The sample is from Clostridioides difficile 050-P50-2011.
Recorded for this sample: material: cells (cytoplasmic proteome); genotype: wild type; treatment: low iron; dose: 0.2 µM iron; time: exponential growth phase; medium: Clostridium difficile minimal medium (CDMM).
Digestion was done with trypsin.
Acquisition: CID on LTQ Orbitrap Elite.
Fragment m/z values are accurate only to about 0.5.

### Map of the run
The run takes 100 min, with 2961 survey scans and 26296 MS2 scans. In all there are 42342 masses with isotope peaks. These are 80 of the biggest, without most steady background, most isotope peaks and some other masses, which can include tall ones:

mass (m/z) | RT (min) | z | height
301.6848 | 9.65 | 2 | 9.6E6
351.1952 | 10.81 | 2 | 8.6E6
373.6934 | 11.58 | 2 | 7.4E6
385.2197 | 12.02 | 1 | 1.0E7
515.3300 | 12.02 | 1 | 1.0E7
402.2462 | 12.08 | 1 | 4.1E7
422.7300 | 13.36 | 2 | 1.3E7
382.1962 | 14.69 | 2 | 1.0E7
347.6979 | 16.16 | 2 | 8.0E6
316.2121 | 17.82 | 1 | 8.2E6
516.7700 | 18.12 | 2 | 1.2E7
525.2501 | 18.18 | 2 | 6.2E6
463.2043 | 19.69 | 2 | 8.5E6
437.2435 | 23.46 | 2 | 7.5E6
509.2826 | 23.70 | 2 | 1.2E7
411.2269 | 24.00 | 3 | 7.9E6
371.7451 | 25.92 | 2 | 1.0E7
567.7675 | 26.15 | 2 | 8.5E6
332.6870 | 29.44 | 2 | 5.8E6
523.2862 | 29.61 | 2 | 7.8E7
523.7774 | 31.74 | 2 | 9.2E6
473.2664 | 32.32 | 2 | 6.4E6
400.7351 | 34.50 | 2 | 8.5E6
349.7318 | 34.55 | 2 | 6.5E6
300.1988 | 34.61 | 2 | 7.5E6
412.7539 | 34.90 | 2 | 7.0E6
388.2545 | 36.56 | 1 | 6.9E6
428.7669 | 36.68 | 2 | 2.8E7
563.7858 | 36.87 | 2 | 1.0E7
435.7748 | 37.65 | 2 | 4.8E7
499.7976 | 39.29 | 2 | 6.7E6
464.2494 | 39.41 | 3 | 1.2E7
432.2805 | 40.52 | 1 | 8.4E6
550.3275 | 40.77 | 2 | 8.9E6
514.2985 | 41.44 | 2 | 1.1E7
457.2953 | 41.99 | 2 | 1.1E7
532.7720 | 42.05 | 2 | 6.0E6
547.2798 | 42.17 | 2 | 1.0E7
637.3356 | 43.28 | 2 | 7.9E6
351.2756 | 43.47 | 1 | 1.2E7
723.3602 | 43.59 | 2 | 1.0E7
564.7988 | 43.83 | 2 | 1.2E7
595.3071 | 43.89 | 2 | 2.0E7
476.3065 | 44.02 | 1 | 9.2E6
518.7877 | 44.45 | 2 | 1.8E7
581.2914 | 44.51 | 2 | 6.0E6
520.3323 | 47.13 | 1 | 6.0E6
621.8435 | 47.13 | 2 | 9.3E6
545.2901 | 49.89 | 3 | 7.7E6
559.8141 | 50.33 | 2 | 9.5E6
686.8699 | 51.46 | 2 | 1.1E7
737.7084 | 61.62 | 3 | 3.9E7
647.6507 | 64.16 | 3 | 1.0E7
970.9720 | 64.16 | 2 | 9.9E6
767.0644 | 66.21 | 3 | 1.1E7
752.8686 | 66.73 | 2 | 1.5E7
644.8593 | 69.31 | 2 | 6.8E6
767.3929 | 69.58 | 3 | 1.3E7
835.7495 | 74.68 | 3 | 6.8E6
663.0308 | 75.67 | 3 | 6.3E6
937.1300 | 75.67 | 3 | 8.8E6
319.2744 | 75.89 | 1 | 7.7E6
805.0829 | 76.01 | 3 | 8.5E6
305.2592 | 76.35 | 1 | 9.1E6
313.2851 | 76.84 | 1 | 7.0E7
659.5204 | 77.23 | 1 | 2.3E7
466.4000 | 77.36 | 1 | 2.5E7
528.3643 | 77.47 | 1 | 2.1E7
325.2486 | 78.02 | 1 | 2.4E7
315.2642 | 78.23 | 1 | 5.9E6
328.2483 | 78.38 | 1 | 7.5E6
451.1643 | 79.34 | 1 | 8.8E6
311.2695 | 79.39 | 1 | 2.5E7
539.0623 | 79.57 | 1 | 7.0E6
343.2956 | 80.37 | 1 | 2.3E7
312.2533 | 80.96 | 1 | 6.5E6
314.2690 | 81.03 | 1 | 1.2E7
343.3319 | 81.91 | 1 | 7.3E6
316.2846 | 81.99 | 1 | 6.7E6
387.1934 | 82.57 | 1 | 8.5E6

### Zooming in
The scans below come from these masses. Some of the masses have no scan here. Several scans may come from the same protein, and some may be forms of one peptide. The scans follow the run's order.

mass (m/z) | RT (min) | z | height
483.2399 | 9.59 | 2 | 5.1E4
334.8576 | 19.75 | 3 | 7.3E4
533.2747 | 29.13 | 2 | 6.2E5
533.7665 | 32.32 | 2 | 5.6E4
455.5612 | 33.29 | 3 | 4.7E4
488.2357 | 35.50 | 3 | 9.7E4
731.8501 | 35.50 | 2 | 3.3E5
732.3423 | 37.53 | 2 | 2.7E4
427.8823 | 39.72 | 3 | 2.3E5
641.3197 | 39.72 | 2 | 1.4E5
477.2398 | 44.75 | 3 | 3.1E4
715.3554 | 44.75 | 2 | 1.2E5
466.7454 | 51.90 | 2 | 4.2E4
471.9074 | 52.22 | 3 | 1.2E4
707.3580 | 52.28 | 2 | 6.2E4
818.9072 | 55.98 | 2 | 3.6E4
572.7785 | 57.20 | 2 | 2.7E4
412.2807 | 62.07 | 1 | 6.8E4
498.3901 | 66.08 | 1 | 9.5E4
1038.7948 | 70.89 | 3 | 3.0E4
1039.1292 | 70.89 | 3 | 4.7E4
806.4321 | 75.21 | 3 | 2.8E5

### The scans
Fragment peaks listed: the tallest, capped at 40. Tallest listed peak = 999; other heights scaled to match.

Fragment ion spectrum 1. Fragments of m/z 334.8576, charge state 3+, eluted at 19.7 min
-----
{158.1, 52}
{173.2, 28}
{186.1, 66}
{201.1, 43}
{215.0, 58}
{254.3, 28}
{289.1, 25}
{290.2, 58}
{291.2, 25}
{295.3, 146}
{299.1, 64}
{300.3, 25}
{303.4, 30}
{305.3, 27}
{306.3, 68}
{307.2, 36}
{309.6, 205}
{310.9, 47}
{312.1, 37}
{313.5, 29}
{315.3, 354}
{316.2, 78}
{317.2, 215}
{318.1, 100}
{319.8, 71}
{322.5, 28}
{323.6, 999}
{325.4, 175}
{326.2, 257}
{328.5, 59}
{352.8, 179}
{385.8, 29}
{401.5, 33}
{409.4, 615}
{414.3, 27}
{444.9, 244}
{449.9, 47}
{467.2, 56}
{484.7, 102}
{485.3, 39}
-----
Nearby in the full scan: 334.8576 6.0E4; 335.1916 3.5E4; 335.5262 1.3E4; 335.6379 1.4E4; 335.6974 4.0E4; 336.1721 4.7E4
Match: NAIDISNKK
Estimated confidence: 0.55
Lower-ranked matches: anything else [0.45]
Peak labels: 295.3 y5++, 352.8 y6++, 409.4 y7++, 444.9 y8++, 186.1 b2, 299.1 b3, 414.3 b4, 158.1 a2

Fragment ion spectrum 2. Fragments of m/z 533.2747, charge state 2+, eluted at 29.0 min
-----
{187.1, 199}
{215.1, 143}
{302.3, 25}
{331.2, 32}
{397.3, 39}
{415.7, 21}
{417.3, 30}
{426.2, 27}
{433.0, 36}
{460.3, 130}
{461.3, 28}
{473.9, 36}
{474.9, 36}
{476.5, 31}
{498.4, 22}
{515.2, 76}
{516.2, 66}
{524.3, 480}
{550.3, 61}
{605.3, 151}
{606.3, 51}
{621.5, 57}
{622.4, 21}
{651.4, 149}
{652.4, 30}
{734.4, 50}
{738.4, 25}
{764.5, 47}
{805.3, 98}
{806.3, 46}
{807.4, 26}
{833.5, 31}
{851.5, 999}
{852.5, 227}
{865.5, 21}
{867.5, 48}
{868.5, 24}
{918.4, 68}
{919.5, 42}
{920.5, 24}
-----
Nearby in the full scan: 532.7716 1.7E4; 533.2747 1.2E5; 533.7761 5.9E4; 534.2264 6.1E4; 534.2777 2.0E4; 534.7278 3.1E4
Match: TISLTDSNSK
Estimated confidence: 0.99
Peak labels: 550.3 y5, 651.4 y6, 764.5 y7, 851.5 y8, 215.1 b2, 302.3 b3, 919.5 b9, 331.2 y3-NH3, 833.5 y8-H2O, 397.3 b4-H2O, 498.4 b5-H2O, 187.1 a2, 524.3 parent-H2O++, 652.4 y6 isotope, 852.5 y8 isotope, 920.5 b9 isotope

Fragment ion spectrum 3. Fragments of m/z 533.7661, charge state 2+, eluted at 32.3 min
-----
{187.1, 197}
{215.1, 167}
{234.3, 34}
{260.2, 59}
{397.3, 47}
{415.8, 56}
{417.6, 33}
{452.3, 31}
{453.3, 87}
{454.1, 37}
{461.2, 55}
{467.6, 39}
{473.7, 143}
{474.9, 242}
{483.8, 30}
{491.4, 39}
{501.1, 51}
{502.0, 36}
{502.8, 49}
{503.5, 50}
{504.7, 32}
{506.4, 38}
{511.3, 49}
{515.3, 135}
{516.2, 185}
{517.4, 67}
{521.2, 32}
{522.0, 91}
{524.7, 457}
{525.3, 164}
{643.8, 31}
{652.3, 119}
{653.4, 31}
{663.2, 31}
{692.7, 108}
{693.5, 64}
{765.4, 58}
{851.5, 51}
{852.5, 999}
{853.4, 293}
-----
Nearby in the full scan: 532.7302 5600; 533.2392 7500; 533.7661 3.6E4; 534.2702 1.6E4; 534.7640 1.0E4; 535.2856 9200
Match: TISLTDSN(+0.98)SK
Estimated confidence: 0.85
Lower-ranked matches: anything else [0.15]
Peak labels: 234.3 y2, 652.3 y6, 765.4 y7, 852.5 y8, 215.1 b2, 516.2 b5, 397.3 b4-H2O, 187.1 a2, 524.7 parent-H2O++, 517.4 b5 isotope, 653.4 y6 isotope, 853.4 y8 isotope

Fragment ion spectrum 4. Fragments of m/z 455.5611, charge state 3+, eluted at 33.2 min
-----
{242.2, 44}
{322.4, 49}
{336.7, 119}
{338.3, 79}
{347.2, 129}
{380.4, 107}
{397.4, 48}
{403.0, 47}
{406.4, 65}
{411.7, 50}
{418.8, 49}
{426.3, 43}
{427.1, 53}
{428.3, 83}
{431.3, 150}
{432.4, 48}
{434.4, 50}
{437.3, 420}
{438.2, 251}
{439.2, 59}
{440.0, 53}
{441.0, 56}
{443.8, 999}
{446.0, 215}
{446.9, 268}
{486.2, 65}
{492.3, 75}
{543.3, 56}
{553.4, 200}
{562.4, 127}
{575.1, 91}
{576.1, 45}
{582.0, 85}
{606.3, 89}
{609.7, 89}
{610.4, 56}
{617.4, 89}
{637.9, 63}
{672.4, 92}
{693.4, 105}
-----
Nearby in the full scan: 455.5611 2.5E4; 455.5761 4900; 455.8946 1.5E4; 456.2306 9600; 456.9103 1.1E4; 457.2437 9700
Match: KLPFGESNSEEK
Estimated confidence: 0.99
Peak labels: 492.3 y4, 606.3 y5, 693.4 y6, 347.2 y6++, 411.7 y7++, 562.4 y10++, 242.2 b2, 543.3 b5, 672.4 b6, 336.7 b6++, 380.4 b7++, 437.3 b8++, 431.3 y8-H2O++, 553.4 y10-H2O++, 428.3 b8-H2O++

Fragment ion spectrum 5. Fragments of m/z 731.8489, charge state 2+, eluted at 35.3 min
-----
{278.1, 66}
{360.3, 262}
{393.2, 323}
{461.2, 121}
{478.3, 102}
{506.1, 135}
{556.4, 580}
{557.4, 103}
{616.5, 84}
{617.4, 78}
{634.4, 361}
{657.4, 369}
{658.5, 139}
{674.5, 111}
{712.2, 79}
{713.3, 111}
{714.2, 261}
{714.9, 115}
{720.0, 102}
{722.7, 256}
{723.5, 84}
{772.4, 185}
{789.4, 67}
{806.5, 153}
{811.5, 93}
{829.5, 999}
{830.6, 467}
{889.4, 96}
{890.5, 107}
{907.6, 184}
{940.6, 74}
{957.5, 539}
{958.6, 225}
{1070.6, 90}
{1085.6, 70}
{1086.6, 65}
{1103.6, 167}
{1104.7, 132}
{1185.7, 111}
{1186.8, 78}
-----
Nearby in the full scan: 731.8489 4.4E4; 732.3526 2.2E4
Match: YNDLQGDTPVGQR
Estimated confidence: 0.99
Peak labels: 360.3 y3, 556.4 y5, 657.4 y6, 772.4 y7, 829.5 y8, 957.5 y9, 1070.6 y10, 1185.7 y11, 278.1 b2, 393.2 b3, 506.1 b4, 634.4 b5, 806.5 b7, 1103.6 b10, 811.5 y8-H2O, 940.6 y9-NH3, 616.5 b5-H2O, 789.4 b7-NH3, 889.4 b8-H2O, 1085.6 b10-H2O, 478.3 a4, 722.7 parent-H2O++, 557.4 y5 isotope, 658.5 y6 isotope, 830.6 y8 isotope, 958.6 y9 isotope, 1104.7 b10 isotope, 1186.8 y11 isotope

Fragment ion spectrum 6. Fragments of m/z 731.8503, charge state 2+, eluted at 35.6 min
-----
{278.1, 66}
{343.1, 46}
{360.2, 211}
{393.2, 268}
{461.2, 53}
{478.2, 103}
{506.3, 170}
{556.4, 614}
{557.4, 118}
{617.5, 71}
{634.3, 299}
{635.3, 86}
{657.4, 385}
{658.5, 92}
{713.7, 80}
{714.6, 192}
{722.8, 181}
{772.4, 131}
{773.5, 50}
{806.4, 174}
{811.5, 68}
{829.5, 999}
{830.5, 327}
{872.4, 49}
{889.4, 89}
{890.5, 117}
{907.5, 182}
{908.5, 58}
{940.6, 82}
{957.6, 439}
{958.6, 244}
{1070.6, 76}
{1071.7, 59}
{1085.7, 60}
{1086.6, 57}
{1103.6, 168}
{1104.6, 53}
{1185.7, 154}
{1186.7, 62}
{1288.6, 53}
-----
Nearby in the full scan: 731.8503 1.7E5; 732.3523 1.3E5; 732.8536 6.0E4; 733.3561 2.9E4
Same precursor as scan 5 and at about the same time. Shared peaks include scan 5's y3, y5, y6, y7, y8, y9, y10 and y11.
Match: YNDLQGDTPVGQR
Estimated confidence: 0.99
Peak labels: 360.2 y3, 556.4 y5, 657.4 y6, 772.4 y7, 829.5 y8, 957.6 y9, 1070.6 y10, 1185.7 y11, 278.1 b2, 393.2 b3, 506.3 b4, 634.3 b5, 806.4 b7, 907.5 b8, 1103.6 b10, 1288.6 b12, 343.1 y3-NH3, 811.5 y8-H2O, 940.6 y9-NH3, 617.5 b5-NH3, 889.4 b8-H2O, 890.5 b8-NH3, 478.2 a4, 722.8 parent-H2O++, 557.4 y5 isotope, 635.3 b5 isotope, 658.5 y6 isotope, 773.5 y7 isotope, 830.5 y8 isotope, 908.5 b8 isotope, 958.6 y9 isotope, 1071.7 y10 isotope, 1104.6 b10 isotope, 1186.7 y11 isotope

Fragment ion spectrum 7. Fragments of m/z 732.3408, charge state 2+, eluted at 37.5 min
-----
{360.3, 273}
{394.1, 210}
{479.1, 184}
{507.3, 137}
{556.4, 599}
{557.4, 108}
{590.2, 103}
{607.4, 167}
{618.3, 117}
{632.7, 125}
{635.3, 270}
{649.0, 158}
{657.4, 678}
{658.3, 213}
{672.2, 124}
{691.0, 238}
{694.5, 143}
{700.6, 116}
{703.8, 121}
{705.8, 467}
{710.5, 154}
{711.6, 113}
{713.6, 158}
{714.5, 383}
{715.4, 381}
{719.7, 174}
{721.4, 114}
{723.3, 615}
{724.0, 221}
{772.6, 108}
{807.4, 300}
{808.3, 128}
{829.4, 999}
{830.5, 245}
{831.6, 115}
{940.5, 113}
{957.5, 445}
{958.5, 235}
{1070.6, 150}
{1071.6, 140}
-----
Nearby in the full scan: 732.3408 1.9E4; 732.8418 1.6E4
Against scan 6, this peptide measures about 0.98 Da heavier. The peaks in common include that scan's y3, y5, y6, y8, y9 and y10.
Match: YN(+0.98)DLQGDTPVGQR
Estimated confidence: 0.95
Peak labels: 360.3 y3, 556.4 y5, 657.4 y6, 829.4 y8, 957.5 y9, 1070.6 y10, 394.1 b3, 507.3 b4, 635.3 b5, 807.4 b7, 940.5 y9-NH3, 618.3 b5-NH3, 607.4 a5, 723.3 parent-H2O++, 557.4 y5 isotope, 658.3 y6 isotope, 808.3 b7 isotope, 830.5 y8 isotope, 958.5 y9 isotope

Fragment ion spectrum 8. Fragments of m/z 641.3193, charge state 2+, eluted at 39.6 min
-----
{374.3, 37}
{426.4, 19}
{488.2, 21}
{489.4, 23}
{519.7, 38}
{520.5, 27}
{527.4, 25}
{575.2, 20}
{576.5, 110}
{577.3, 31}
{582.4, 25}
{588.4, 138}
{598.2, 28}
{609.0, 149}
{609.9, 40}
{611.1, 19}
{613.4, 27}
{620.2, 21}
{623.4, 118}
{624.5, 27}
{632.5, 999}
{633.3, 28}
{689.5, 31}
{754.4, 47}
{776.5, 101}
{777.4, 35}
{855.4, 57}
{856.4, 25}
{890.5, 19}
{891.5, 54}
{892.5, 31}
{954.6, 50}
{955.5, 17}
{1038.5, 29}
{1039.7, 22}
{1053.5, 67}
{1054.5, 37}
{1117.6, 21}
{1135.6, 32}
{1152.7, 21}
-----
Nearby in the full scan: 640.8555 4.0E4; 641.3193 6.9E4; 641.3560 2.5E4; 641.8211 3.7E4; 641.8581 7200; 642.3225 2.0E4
Match: ENFDSLSDKVK
Estimated confidence: 0.99
Peak labels: 374.3 y3, 489.4 y4, 576.5 y5, 689.5 y6, 776.5 y7, 891.5 y8, 1038.5 y9, 1152.7 y10, 488.2 b4-H2O, 575.2 b5-H2O, 890.5 b8-H2O, 1117.6 b10-H2O, 632.5 parent-H2O++, 577.3 y5 isotope, 777.4 y7 isotope, 892.5 y8 isotope, 1039.7 y9 isotope

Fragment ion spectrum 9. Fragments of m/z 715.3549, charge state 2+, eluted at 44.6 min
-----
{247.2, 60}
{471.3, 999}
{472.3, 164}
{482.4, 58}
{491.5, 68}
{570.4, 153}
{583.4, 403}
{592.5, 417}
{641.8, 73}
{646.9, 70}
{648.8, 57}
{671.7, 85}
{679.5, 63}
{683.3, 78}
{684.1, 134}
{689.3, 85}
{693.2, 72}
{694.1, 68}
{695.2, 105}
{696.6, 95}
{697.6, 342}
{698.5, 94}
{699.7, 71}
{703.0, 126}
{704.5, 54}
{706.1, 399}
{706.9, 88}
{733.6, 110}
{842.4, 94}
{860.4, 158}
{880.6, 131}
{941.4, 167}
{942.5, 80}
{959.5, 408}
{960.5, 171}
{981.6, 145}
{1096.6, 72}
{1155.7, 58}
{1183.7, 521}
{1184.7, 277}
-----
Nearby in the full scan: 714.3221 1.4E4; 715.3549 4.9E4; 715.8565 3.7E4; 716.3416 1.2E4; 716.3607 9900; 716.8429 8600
Match: FVSDTM(+15.99)YVPVGAK
Estimated confidence: 0.99
Peak labels: 471.3 y5, 570.4 y6, 733.6 y7, 880.6 y8, 981.6 y9, 491.5 y9++, 1096.6 y10, 1183.7 y11, 592.5 y11++, 641.8 y12++, 247.2 b2, 697.6 b6, 860.4 b7, 959.5 b8, 1155.7 b10, 482.4 y9-H2O++, 583.4 y11-H2O++, 842.4 b7-H2O, 941.4 b8-H2O, 706.1 parent-H2O++, 472.3 y5 isotope, 698.5 b6 isotope, 942.5 b8-H2O isotope, 960.5 b8 isotope, 1184.7 y11 isotope

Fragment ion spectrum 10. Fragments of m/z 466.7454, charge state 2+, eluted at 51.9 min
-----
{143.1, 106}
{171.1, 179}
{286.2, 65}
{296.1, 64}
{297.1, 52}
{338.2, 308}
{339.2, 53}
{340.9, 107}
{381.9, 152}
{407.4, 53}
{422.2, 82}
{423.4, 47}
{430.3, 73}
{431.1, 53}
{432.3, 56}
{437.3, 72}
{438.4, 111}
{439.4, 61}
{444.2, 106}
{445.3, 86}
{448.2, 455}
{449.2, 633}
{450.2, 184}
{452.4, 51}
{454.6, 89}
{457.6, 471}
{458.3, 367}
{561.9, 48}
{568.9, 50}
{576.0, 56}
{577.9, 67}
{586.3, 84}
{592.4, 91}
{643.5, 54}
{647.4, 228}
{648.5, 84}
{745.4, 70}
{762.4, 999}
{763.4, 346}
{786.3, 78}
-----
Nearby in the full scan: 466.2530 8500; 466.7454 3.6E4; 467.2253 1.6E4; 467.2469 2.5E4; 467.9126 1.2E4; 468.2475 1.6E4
Match: GLDWNSIK
Estimated confidence: 0.85
Lower-ranked matches: anything else [0.15]
Peak labels: 647.4 y5, 762.4 y6, 381.9 y6++, 438.4 y7++, 171.1 b2, 286.2 b3, 586.3 b5, 786.3 b7, 745.4 y6-NH3, 143.1 a2, 444.2 y4-NH3 or a4, 457.6 parent-H2O++, 648.5 y5 isotope, 763.4 y6 isotope

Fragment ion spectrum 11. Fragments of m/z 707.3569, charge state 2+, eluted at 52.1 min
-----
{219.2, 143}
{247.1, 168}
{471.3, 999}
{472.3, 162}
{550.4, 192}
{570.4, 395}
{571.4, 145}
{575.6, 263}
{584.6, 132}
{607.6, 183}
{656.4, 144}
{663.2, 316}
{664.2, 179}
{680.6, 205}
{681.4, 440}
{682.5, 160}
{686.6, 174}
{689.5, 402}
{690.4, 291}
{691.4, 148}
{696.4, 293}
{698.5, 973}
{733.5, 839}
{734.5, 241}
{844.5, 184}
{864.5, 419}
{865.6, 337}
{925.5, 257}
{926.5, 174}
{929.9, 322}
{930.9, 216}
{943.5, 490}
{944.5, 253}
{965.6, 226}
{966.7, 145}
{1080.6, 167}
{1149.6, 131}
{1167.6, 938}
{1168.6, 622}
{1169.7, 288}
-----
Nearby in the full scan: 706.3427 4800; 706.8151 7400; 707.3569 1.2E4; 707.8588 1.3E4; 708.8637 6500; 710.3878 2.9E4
Relative to scan 9, the neutral mass is about 16.00 Da lighter. Shared peaks include that scan's b2, y5, y6 and y7. Shifted by that mass: scan 9's b6 to 681.4, b7 to 844.5, b8 to 943.5, y8 to 864.5, y9 to 965.6.
Match: FVSDTMYVPVGAK
Estimated confidence: 0.99
Peak labels: 471.3 y5, 570.4 y6, 733.5 y7, 864.5 y8, 965.6 y9, 1080.6 y10, 1167.6 y11, 584.6 y11++, 247.1 b2, 550.4 b5, 681.4 b6, 844.5 b7, 943.5 b8, 1149.6 y11-H2O, 925.5 b8-H2O, 219.2 a2, 698.5 parent-H2O++, 472.3 y5 isotope, 571.4 y6 isotope, 682.5 b6 isotope, 734.5 y7 isotope, 926.5 b8-H2O isotope, 944.5 b8 isotope, 966.7 y9 isotope, 1168.6 y11 isotope

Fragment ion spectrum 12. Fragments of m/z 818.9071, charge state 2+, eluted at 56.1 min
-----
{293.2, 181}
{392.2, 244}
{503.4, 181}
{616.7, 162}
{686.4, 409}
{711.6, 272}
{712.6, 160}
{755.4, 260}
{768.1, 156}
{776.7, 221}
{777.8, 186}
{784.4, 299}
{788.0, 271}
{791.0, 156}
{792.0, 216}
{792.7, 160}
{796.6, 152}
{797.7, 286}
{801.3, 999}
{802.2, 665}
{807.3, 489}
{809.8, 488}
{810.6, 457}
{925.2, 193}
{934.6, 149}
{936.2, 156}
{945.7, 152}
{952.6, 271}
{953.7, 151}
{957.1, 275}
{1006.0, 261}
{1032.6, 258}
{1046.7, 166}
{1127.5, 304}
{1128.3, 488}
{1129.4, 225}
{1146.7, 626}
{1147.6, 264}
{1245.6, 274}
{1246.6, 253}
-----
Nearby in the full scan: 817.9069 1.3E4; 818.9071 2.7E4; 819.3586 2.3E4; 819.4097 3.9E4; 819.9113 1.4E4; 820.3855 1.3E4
Match: YEVVNSDDVLEINK
Estimated confidence: 0.99
Peak labels: 503.4 y4, 1032.6 y9, 1146.7 y10, 293.2 b2, 392.2 b3, 807.3 b7, 1245.6 y11 or b11-H2O, 809.8 parent-H2O++, 1147.6 y10 isotope

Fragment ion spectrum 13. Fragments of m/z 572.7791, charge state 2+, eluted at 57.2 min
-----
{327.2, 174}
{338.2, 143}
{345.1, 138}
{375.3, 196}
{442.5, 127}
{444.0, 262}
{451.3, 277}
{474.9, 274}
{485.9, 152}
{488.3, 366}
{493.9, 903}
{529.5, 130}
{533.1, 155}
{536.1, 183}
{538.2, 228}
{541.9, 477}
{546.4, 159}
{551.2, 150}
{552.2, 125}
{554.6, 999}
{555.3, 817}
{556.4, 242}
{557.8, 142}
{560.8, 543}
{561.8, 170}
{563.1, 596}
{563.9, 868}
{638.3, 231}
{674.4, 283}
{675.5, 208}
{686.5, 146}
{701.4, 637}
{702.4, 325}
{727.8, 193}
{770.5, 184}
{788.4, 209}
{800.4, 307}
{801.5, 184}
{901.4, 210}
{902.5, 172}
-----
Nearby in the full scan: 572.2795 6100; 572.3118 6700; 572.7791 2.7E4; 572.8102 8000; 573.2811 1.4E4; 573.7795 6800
Match: GTWVYYMPK
Estimated confidence: 0.99
Peak labels: 375.3 y3, 538.2 y4, 701.4 y5, 800.4 y6, 493.9 y7++, 345.1 b3, 770.5 b6, 901.4 b7, 327.2 b3-H2O, 563.9 parent-H2O++, 702.4 y5 isotope, 801.5 y6 isotope

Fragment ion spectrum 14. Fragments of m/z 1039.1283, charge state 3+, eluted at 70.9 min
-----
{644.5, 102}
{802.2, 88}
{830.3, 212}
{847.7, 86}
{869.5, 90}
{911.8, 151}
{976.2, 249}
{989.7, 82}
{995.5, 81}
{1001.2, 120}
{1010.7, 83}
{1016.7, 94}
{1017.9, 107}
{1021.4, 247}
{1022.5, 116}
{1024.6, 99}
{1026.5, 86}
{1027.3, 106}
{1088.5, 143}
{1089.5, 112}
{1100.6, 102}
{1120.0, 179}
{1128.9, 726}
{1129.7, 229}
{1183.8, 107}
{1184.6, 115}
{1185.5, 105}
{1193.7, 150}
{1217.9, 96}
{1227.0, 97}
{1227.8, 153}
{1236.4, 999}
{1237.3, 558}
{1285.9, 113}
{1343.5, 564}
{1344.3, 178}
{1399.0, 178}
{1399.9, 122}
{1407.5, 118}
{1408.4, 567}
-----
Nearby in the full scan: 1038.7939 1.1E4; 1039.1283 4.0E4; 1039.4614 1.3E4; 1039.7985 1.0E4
Match: NWEDVSQGTFEYGQDLVGGGKDQDNEAR as its M+1 isotope
Estimated confidence: 0.50
Lower-ranked matches: NWEDVSQGTFEYGQ(+0.98)DLVGGGKDQDNEAR [0.30]; NWEDVSQGTFEYGQDLVGGGKDQDN(+0.98)EAR [0.05]; anything else [0.15]
Peak labels, assuming the first: 911.8 y17++, 1128.9 y21++, 1236.4 y23++, 1285.9 y24++, 1343.5 y25++, 1407.5 y26++, 830.3 y16++ or y7-NH3, 976.2 y18++ or b17-H2O++

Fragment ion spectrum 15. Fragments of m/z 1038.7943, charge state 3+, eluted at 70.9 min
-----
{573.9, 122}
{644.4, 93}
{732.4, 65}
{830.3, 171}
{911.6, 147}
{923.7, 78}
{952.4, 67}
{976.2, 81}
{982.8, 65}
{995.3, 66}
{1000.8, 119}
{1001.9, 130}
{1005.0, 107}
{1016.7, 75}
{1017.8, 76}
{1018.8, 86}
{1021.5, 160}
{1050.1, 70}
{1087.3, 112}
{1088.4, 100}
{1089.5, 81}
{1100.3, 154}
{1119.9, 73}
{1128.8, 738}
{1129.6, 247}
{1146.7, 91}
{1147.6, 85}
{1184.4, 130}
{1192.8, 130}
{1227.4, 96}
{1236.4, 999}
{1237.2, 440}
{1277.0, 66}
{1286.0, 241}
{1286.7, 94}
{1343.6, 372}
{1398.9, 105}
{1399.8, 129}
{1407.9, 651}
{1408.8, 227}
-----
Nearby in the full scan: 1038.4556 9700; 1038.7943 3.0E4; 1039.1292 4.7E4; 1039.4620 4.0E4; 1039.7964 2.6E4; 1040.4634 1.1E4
Match: NWEDVSQGTFEYGQDLVGGGKDQDNEAR
Estimated confidence: 0.99
Peak labels: 732.4 y6, 1146.7 y11, 573.9 y11++, 911.6 y17++, 1100.3 y20++, 1128.8 y21++, 1192.8 y22++, 1236.4 y23++, 1286.0 y24++, 1343.6 y25++, 1407.9 y26++, 1000.8 y27+++, 644.4 b5, 830.3 y16++ or y7-NH3, 976.2 y18++ or b17-H2O++

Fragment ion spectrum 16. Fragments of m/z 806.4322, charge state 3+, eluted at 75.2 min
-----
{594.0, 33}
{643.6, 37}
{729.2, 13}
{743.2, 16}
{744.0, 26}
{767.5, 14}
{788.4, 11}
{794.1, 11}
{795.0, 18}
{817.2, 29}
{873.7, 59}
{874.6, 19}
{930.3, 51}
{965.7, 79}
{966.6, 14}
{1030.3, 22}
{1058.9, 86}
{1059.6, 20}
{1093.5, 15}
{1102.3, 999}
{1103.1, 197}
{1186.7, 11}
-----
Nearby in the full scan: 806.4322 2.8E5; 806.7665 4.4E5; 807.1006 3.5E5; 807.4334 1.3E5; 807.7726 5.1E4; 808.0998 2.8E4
Match: TISGEALLFAEVPEKGELGEISK
Estimated confidence: 0.90
Peak labels: 1186.7 y11, 594.0 y11++, 643.6 y12++, 817.2 y15++, 873.7 y16++, 930.3 y17++, 965.7 y18++, 1030.3 y19++, 1058.9 y20++, 1102.3 y21++

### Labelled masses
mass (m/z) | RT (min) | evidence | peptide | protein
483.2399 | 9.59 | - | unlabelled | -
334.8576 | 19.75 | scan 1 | NAIDISNKK (uncertain) | Calcium-binding adhesion protein (Q183N3), if the peptide is right
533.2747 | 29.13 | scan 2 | TISLTDSNSK | Calcium-binding adhesion protein (Q183N3)
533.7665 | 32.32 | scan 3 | TISLTDSN(+0.98)SK | Calcium-binding adhesion protein (Q183N3)
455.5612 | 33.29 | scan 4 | KLPFGESNSEEK | Protein kinase (A0AAN6A7I7)
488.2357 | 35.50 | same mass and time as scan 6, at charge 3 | YNDLQGDTPVGQR | Calcium-binding adhesion protein (Q183N3)
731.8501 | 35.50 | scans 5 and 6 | YNDLQGDTPVGQR | Calcium-binding adhesion protein (Q183N3)
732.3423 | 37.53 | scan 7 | YN(+0.98)DLQGDTPVGQR | Calcium-binding adhesion protein (Q183N3)
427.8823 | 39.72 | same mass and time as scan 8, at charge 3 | ENFDSLSDKVK | Calcium-binding adhesion protein (Q183N3)
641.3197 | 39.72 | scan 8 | ENFDSLSDKVK | Calcium-binding adhesion protein (Q183N3)
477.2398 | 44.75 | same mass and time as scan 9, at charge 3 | FVSDTM(+15.99)YVPVGAK | Calcium-binding adhesion protein (Q183N3)
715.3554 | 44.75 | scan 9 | FVSDTM(+15.99)YVPVGAK | Calcium-binding adhesion protein (Q183N3)
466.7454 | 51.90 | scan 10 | GLDWNSIK | Protein kinase (A0AAN6A7I7)
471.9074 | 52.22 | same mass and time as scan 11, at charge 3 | FVSDTMYVPVGAK | Calcium-binding adhesion protein (Q183N3)
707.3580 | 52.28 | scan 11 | FVSDTMYVPVGAK | Calcium-binding adhesion protein (Q183N3)
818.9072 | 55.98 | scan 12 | YEVVNSDDVLEINK | Protein kinase (A0AAN6A7I7)
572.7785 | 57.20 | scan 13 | GTWVYYMPK | Calcium-binding adhesion protein (Q183N3)
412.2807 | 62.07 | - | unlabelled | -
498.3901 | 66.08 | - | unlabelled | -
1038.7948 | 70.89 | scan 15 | NWEDVSQGTFEYGQDLVGGGKDQDNEAR | Calcium-binding adhesion protein (Q183N3)
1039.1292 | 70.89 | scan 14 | NWEDVSQGTFEYGQDLVGGGKDQDNEAR as its M+1 isotope (uncertain) | Calcium-binding adhesion protein (Q183N3)
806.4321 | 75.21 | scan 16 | TISGEALLFAEVPEKGELGEISK | Calcium-binding adhesion protein (Q183N3)

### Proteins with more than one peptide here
- Scans 2, 3, 5, 6, 7, 8, 9, 11, 13, 14, 15 and 16: 7 peptides of Calcium-binding adhesion protein (CD630_27970, Q183N3). These scans cover residues 1729-1756, 1867-1909, 1915-1940 and 1947-1956 of its 1987 residues. Scan 1 may belong here too.
- Scans 4, 10 and 12: 3 peptides of Protein kinase (KRM00_003760, A0AAN6A7I7). These scans cover residues 15-28, 210-221 and 229-236 of its 331 residues.